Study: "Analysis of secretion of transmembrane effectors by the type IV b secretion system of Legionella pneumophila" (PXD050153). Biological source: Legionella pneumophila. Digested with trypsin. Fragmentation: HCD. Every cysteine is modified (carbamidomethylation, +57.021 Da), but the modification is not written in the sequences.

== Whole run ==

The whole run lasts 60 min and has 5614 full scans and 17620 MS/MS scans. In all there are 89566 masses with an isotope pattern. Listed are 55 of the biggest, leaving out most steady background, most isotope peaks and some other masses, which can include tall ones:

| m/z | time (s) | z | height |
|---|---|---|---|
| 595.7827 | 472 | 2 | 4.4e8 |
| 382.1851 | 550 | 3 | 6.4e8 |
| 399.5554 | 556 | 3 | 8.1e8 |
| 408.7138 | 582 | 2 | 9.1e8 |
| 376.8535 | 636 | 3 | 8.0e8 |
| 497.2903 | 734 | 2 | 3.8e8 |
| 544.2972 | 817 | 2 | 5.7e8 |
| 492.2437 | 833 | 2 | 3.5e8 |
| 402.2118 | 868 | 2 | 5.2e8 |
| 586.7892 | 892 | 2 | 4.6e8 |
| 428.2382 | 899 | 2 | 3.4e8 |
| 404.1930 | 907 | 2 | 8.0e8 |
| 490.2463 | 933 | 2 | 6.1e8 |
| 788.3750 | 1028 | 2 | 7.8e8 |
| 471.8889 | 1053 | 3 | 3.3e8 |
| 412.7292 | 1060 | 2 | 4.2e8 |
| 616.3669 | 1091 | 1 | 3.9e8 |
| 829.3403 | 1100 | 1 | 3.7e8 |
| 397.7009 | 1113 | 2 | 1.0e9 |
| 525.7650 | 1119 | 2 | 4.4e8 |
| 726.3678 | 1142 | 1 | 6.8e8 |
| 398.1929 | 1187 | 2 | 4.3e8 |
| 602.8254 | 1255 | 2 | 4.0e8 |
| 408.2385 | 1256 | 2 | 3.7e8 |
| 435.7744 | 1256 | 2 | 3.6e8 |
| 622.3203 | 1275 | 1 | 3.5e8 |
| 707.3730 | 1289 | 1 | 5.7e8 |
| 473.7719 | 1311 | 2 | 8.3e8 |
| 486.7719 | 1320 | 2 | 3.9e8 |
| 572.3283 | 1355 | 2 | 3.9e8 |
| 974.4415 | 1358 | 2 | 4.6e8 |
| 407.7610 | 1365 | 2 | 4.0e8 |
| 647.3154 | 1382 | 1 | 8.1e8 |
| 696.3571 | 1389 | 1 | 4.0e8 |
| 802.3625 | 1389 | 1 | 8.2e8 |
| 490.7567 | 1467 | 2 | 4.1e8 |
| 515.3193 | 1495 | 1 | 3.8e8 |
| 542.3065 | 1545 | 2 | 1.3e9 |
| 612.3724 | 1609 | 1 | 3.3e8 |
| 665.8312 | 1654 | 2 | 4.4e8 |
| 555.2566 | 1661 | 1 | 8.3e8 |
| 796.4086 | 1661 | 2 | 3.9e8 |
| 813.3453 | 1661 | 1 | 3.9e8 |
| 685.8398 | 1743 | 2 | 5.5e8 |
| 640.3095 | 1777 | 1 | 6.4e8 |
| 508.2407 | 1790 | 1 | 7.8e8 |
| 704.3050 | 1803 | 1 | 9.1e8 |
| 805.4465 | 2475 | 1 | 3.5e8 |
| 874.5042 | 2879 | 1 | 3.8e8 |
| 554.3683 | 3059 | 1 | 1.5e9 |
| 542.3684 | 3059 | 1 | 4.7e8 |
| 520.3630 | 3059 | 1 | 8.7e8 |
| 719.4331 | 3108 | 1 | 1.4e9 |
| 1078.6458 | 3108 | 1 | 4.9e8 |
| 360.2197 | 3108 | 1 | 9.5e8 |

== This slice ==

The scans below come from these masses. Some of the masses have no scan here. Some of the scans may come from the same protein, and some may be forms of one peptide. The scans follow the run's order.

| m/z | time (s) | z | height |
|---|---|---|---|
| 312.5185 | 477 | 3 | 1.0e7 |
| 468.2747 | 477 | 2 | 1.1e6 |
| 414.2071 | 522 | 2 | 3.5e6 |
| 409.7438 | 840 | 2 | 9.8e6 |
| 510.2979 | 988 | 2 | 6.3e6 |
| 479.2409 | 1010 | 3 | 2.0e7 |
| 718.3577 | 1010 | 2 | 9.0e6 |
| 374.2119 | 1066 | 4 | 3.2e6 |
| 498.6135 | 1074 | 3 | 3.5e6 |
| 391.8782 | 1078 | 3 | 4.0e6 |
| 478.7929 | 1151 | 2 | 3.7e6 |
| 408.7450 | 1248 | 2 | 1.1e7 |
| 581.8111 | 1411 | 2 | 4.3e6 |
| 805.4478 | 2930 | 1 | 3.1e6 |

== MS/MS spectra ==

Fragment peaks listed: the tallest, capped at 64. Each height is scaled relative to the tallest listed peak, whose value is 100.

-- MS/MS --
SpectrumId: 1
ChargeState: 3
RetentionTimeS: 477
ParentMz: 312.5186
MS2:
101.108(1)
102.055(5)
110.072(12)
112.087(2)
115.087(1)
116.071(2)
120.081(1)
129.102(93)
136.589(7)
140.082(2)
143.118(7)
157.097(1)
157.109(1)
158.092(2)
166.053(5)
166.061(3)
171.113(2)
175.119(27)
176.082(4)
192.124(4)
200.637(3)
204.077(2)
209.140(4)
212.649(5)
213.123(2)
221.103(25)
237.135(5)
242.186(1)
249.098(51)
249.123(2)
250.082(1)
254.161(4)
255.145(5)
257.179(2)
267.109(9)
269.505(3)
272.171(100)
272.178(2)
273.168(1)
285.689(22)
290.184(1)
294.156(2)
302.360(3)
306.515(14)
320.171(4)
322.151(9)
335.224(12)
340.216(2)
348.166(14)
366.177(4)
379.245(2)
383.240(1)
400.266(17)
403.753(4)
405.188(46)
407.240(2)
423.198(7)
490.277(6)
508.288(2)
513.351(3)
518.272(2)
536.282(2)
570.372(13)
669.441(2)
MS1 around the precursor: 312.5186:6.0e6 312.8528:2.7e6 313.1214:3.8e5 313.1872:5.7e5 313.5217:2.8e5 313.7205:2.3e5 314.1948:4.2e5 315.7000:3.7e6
Assignment: EHVGLKPR [near certain, 99%]
Fragment ions: {"101.108": "K immonium", "102.055": "a1", "110.072": "H immonium", "112.087": "R-NH3 immonium", "129.102": "internal VG-CO", "136.589": "y2++", "143.118": "internal GL-CO", "157.097": "internal VG", "157.109": "y1-H2O", "158.092": "y1-NH3", "171.113": "internal GL", "175.119": "y1", "192.124": "y3-NH3++", "200.637": "y3++", "209.140": "internal HV-CO", "237.135": "internal HV", "242.186": "internal LK", "249.098": "b2-H2O", "254.161": "y2-H2O", "255.145": "y2-NH3", "257.179": "y4++", "267.109": "b2", "269.505": "y7+++", "272.171": "y2", "285.689": "y5++", "294.156": "internal HVG", "306.515": "p-H2O+++", "335.224": "y6++", "348.166": "b3-H2O", "366.177": "b3", "383.240": "y3-NH3", "400.266": "y3", "403.753": "y7++", "405.188": "b4-H2O", "407.240": "internal HVGL", "423.198": "b4", "508.288": "a5", "513.351": "y4", "518.272": "b5-H2O", "536.282": "b5", "570.372": "y5", "669.441": "y6"}

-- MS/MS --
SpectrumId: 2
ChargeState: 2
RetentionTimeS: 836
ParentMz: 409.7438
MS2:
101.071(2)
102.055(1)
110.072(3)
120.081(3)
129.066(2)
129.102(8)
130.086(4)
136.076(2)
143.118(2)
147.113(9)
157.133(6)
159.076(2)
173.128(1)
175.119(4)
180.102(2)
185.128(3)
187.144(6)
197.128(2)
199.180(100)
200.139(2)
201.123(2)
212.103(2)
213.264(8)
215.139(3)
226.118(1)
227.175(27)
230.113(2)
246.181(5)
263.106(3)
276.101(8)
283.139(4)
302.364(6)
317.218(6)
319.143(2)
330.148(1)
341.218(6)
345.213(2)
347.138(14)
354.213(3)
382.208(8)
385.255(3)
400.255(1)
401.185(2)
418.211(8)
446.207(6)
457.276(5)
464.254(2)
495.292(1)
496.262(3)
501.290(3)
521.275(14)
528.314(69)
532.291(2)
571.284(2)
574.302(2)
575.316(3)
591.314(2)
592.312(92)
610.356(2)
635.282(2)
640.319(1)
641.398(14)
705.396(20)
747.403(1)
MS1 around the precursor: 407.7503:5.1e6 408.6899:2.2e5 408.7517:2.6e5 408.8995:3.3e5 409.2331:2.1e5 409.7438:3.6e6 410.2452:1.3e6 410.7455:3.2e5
Assignment: LLAGM(+15.99)AVK [near certain, 99%]
Fragment ions: {"101.071": "internal AG-CO", "129.066": "internal AG", "129.102": "y1-H2O", "130.086": "y1-NH3", "147.113": "y1", "157.133": "internal LA-CO", "185.128": "internal LA", "199.180": "a2", "227.175": "b2", "246.181": "y2", "276.101": "internal AGM(+15.99)", "317.218": "y3", "347.138": "internal AGM(+15.99)A", "400.255": "y4-CH4SO", "457.276": "y5-CH4SO", "464.254": "y4", "521.275": "y5", "528.314": "y6-CH4SO", "592.312": "y6", "641.398": "y7-CH4SO", "705.396": "y7"}

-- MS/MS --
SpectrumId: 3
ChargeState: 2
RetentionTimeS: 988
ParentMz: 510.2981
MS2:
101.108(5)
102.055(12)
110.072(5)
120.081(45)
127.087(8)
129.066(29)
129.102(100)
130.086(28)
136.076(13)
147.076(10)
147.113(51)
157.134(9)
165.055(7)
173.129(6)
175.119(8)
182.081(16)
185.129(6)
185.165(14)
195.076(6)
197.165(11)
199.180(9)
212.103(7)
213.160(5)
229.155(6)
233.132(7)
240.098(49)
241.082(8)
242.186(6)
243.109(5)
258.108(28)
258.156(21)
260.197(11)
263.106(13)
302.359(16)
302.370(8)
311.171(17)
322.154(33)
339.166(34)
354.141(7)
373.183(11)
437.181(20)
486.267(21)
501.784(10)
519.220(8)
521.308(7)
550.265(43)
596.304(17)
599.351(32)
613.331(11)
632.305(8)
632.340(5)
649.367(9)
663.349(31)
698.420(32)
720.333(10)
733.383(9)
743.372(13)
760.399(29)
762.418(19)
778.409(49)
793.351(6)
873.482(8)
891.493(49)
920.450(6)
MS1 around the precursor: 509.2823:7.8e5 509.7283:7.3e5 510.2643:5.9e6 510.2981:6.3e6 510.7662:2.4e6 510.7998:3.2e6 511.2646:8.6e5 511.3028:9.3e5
Assignment: KLEM(+15.99)EILK [toss-up, 60%]
Fragment ions: {"101.108": "a1", "102.055": "E immonium", "129.102": "y1-H2O", "130.086": "y1-NH3", "147.113": "y1", "242.186": "b2", "260.197": "y2", "501.784": "p-NH3++", "519.220": "internal LEM(+15.99)E", "632.340": "y5-NH3", "649.367": "y5", "743.372": "b6-NH3", "760.399": "b6", "778.409": "y6", "873.482": "b7", "891.493": "y7"}

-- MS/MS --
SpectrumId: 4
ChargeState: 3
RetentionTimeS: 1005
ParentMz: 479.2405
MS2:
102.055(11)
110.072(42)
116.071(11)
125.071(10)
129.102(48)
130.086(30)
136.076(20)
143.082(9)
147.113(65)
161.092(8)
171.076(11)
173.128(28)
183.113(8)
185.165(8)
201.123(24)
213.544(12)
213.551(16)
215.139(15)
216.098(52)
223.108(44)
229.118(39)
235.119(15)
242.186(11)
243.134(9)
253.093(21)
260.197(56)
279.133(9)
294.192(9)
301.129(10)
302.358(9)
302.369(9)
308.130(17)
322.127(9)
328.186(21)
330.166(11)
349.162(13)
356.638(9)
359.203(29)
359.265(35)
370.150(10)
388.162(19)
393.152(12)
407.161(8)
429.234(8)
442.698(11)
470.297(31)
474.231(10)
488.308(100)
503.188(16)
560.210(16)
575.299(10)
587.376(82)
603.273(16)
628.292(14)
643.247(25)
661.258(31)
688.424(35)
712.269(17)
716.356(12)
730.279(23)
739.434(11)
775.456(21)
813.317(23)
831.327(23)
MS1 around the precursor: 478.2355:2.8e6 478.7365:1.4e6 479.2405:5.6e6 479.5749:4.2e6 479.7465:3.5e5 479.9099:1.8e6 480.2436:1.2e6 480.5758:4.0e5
Assignment: SYHDGTSTVEVLK [near certain, 99%]
Fragment ions: {"102.055": "E immonium", "110.072": "H immonium", "129.102": "y1-H2O", "130.086": "y1-NH3", "136.076": "Y immonium", "147.113": "y1", "173.128": "internal TV-CO", "183.113": "internal TV-H2O", "201.123": "internal TV", "223.108": "a2", "229.118": "internal VE", "242.186": "y2-H2O", "253.093": "internal HD", "260.197": "y2", "294.192": "y5++", "301.129": "internal YH", "322.127": "b6-H2O++", "328.186": "internal VEV", "330.166": "internal TVE", "359.265": "y3", "370.150": "b3-H2O", "388.162": "b3", "429.234": "internal TVEV", "470.297": "y4-H2O", "488.308": "y4", "503.188": "b4", "560.210": "b5", "587.376": "y5", "643.247": "b6-H2O", "661.258": "b6", "688.424": "y6", "730.279": "b7-H2O", "775.456": "y7", "831.327": "b8-H2O"}
Likely co-fragmented peptide: ELLEDPSR (2+), giving b2 243.134, y3 359.203, y4 474.231, y5 603.273, y6 716.356

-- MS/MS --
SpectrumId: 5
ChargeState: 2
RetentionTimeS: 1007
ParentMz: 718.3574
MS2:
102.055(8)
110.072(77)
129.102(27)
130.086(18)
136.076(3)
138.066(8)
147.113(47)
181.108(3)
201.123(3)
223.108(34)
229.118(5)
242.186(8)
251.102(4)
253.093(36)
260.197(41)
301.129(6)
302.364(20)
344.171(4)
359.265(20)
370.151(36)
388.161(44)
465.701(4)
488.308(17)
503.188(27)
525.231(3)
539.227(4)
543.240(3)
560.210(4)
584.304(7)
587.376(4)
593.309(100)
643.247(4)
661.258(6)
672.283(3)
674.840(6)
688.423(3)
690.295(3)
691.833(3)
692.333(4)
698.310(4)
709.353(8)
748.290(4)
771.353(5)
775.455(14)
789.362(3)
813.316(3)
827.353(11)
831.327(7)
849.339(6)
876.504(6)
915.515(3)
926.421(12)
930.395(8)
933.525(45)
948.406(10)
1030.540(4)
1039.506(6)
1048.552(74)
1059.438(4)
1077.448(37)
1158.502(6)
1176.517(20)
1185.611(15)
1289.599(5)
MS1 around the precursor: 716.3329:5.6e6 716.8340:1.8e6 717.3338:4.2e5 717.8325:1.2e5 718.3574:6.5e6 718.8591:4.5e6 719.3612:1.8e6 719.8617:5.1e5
Same neutral mass as scan 4, in a different charge state and at about the same time. Recurring here: scan 4's b6, y1, y2, y3, y4, y5, y6 and y7.
Assignment: SYHDGTSTVEVLK [near certain, 99%]
Fragment ions: {"102.055": "E immonium", "110.072": "H immonium", "129.102": "y1-H2O", "130.086": "y1-NH3", "136.076": "Y immonium", "147.113": "y1", "201.123": "internal TV", "223.108": "a2", "229.118": "internal VE", "242.186": "y2-H2O", "251.102": "b2", "253.093": "internal HD", "260.197": "y2", "301.129": "internal YH", "359.265": "y3", "370.151": "b3-H2O", "388.161": "b3", "465.701": "b9-H2O++", "488.308": "y4", "503.188": "b4", "539.227": "b10++", "560.210": "b5", "584.304": "y11-H2O++", "587.376": "y5", "593.309": "y11++", "643.247": "b6-H2O", "661.258": "b6", "674.840": "y12++", "688.423": "y6", "709.353": "p-H2O++", "748.290": "b7", "775.455": "y7", "831.327": "b8-H2O", "849.339": "b8", "876.504": "y8", "915.515": "y9-H2O", "930.395": "b9-H2O", "933.525": "y9", "948.406": "b9", "1030.540": "y10-H2O", "1048.552": "y10", "1059.438": "b10-H2O", "1077.448": "b10", "1158.502": "b11-H2O", "1176.517": "b11", "1185.611": "y11", "1289.599": "b12"}

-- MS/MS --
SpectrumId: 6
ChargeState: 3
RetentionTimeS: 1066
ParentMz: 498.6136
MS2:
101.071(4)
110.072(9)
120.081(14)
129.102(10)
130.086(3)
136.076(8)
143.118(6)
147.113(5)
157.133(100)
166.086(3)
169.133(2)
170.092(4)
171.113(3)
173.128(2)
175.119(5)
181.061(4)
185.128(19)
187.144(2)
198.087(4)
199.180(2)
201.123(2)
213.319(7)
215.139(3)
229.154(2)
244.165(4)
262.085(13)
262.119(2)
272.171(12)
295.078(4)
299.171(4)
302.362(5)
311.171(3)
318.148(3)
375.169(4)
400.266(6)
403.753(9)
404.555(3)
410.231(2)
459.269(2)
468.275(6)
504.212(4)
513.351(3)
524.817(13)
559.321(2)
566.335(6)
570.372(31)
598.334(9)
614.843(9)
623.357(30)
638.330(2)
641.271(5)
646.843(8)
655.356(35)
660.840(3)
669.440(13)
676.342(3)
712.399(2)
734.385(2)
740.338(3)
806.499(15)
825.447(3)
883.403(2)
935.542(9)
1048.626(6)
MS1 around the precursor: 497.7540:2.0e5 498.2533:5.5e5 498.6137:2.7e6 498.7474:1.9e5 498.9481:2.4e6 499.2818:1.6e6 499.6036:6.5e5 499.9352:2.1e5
Compared with scan 1, this peptide measures about 558.29 Da heavier. Recurring here: scan 1's y1, y2, y3, y4, y5, y6 and y7++.
Assignment: AINM(+15.99)LEHVGLKPR [near certain, 99%]
Fragment ions: {"110.072": "H immonium", "143.118": "internal GL-CO", "157.133": "a2", "171.113": "internal GL", "175.119": "y1", "185.128": "b2", "262.085": "internal NM(+15.99)", "272.171": "y2", "299.171": "b3", "375.169": "internal INM(+15.99)", "400.266": "y3", "403.753": "y7++", "459.269": "y8-H2O++", "468.275": "y8++", "504.212": "internal NM(+15.99)LE", "513.351": "y4", "524.817": "y9++", "566.335": "y10-CH4SO++", "570.372": "y5", "598.334": "y10++", "623.357": "y11-CH4SO++", "646.843": "y11-NH3++", "655.356": "y11++", "669.440": "y6", "806.499": "y7", "935.542": "y8", "1048.626": "y9"}

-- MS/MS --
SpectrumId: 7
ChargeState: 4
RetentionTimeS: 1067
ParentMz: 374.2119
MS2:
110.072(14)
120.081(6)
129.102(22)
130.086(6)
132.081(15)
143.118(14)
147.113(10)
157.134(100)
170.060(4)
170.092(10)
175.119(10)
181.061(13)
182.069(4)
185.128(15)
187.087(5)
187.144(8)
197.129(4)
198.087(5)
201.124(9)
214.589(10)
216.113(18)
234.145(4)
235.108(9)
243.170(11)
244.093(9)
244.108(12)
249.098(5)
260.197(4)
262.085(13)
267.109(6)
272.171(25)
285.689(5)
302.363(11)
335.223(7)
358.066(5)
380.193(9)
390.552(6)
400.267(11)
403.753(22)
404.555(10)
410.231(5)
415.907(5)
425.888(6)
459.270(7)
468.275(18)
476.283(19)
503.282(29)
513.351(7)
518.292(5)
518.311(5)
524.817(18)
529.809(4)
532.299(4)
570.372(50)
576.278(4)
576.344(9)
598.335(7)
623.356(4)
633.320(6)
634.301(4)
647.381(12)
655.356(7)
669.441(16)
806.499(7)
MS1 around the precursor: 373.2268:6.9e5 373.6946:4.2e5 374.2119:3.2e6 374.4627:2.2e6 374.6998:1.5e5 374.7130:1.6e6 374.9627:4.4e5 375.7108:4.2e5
Same neutral mass as scan 6, at another charge and at about the same time. Recurring here: that scan's y5, y6, y7, y7++, y8++, y9++, y10++ and y11++.
Assignment: AINM(+15.99)LEHVGLKPR [near certain, 99%]
Fragment ions: {"110.072": "H immonium", "157.134": "a2", "175.119": "y1", "185.128": "b2", "249.098": "internal EH-H2O", "262.085": "internal NM(+15.99)", "267.109": "internal EH", "272.171": "y2", "285.689": "y5++", "335.223": "y6++", "380.193": "internal LEH", "400.267": "y3", "403.753": "y7++", "459.270": "y8-H2O++", "468.275": "y8++", "513.351": "y4", "524.817": "y9++", "570.372": "y5", "598.335": "y10++", "623.356": "y11-CH4SO++", "655.356": "y11++", "669.441": "y6", "806.499": "y7"}

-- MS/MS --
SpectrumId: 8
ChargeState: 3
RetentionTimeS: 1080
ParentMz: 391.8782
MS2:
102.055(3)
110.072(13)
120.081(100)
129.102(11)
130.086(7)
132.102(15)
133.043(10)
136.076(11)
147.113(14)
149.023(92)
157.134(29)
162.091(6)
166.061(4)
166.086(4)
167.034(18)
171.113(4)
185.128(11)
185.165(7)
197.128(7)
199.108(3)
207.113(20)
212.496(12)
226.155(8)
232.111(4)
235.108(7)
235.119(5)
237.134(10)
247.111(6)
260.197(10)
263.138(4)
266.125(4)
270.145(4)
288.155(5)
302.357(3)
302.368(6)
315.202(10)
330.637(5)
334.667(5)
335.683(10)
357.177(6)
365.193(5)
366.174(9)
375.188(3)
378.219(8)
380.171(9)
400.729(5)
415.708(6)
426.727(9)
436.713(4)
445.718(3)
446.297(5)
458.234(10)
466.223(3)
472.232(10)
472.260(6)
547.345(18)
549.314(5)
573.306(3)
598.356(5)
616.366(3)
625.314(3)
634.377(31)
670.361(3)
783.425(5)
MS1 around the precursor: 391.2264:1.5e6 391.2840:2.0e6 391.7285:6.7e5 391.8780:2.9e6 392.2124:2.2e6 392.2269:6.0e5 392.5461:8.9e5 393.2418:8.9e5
Assignment: ALVHQPHCVL [very likely, 85%]
Fragment ions: {"110.072": "H immonium", "132.102": "y1", "133.043": "C(cam) immonium", "157.134": "a2", "185.128": "b2", "445.718": "y7++", "472.232": "b8++", "549.314": "b5", "625.314": "y5", "783.425": "b7"}

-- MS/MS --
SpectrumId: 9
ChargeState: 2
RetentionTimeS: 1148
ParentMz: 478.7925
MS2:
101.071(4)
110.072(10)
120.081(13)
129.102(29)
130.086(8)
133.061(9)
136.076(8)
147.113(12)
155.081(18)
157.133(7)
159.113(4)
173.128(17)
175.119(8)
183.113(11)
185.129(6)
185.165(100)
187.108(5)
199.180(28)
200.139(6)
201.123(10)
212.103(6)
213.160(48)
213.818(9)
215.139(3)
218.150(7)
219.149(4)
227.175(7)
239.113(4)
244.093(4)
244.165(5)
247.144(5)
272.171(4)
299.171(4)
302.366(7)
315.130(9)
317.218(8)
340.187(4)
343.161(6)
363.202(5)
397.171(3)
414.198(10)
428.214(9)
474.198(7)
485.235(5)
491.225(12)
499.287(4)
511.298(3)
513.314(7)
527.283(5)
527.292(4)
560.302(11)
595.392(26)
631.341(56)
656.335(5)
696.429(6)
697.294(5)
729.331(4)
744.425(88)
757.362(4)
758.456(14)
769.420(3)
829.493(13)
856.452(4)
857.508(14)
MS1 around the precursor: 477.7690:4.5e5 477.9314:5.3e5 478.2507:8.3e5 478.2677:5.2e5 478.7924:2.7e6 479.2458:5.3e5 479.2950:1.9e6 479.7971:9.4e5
Assignment: VLIANEVAK [near certain, 99%]
Fragment ions: {"129.102": "y1-H2O", "130.086": "y1-NH3", "147.113": "y1", "157.133": "internal IA-CO", "185.129": "internal IA", "185.165": "a2", "199.180": "internal LI-CO", "200.139": "y2-H2O", "201.123": "y2-NH3", "213.160": "b2", "218.150": "y2", "227.175": "internal LI", "244.093": "internal NE", "299.171": "internal IAN", "315.130": "internal ANE", "317.218": "y3", "343.161": "internal NEV", "414.198": "internal ANEV", "428.214": "internal IANE", "560.302": "y5", "631.341": "y6", "744.425": "y7", "857.508": "y8"}

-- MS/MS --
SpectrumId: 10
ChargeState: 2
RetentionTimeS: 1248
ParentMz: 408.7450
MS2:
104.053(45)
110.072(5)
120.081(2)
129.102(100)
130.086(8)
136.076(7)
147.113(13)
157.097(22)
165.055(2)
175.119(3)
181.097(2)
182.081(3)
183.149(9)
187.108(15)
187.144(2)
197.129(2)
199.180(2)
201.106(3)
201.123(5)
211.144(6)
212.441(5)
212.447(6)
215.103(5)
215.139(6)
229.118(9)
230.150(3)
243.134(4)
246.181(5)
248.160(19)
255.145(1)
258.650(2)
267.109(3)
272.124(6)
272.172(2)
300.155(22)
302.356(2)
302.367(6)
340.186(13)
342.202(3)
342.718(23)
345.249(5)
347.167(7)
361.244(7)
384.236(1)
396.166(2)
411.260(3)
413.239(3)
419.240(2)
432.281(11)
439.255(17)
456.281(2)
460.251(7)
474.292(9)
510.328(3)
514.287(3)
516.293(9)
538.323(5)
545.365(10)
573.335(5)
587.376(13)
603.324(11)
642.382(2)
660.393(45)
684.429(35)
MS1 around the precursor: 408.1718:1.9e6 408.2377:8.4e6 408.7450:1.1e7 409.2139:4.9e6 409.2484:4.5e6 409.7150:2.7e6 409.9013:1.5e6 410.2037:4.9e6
Assignment: GVDLAITK [very likely, 95%]
Fragment ions: {"129.102": "a2", "130.086": "y1-NH3", "147.113": "y1", "157.097": "b2", "230.150": "y2-H2O", "248.160": "y2", "272.124": "b3", "300.155": "internal DLA", "361.244": "y3", "413.239": "internal DLAI", "432.281": "y4", "545.365": "y5", "642.382": "y6-H2O", "660.393": "y6"}

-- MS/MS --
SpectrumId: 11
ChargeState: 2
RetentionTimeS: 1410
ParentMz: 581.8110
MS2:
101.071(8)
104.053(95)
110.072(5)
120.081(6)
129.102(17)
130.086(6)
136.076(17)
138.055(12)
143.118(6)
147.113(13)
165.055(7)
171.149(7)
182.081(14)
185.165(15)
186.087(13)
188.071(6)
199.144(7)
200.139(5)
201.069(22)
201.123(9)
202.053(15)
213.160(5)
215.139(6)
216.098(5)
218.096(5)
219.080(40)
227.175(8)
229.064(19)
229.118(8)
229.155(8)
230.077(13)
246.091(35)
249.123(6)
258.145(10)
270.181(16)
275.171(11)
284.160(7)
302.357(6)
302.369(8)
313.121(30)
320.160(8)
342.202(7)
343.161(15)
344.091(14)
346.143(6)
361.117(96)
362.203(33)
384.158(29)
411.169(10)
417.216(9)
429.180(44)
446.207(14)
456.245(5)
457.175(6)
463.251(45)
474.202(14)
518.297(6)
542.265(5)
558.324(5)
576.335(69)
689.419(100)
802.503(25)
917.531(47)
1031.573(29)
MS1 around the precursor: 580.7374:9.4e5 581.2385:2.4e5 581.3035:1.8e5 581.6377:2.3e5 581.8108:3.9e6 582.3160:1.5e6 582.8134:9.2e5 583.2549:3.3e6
Assignment: MNDIILTSQK [near certain, 99%]
Fragment ions: {"101.071": "Q immonium", "104.053": "M immonium", "129.102": "y1-H2O", "130.086": "y1-NH3", "147.113": "y1", "201.123": "internal DI-CO", "215.139": "internal LT", "216.098": "internal SQ", "218.096": "a2", "227.175": "internal II", "229.064": "b2-NH3", "229.118": "internal DI", "230.077": "internal ND", "246.091": "b2", "258.145": "y2-NH3", "275.171": "y2", "342.202": "internal DII", "343.161": "internal NDI", "344.091": "b3-NH3", "361.117": "b3", "362.203": "y3", "446.207": "a4", "456.245": "internal NDII", "457.175": "b4-NH3", "463.251": "y4", "474.202": "b4", "558.324": "y5-H2O", "576.335": "y5", "689.419": "y6", "802.503": "y7", "917.531": "y8", "1031.573": "y9"}

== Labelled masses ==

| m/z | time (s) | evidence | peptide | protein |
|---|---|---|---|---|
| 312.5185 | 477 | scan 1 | EHVGLKPR | lolD |
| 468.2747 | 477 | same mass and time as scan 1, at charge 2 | EHVGLKPR | lolD |
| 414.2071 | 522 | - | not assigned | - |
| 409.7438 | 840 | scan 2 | LLAGM(+15.99)AVK | lolD |
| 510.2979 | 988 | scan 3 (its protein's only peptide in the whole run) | KLEM(+15.99)EILK (uncertain) | site-specific DNA-methyltransferase (adenine-specific) (A0AAN5SWK7), if the peptide is right (rests on one peptide) |
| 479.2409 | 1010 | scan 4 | SYHDGTSTVEVLK | lolD |
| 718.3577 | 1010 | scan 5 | SYHDGTSTVEVLK | lolD |
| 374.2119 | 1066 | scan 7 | AINM(+15.99)LEHVGLKPR | lolD |
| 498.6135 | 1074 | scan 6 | AINM(+15.99)LEHVGLKPR | lolD |
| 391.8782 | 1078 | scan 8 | ALVHQPHCVL | lolD |
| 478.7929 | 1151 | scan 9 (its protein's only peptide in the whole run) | VLIANEVAK | Probable alginate O-acetylase (A0A378KJX6) (rests on one peptide) |
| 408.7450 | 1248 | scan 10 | GVDLAITK | lolD |
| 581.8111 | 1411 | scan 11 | MNDIILTSQK | lolD |
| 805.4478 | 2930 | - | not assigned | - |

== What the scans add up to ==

- Scans 1, 2, 4, 5, 6, 7, 8, 10 and 11: 7 peptides of Lipoprotein-releasing system ATP-binding protein LolD (lolD, Q5ZT78). These scans cover residues 1-10, 14-34, 113-120, 126-138 and 159-168 of its 227 residues.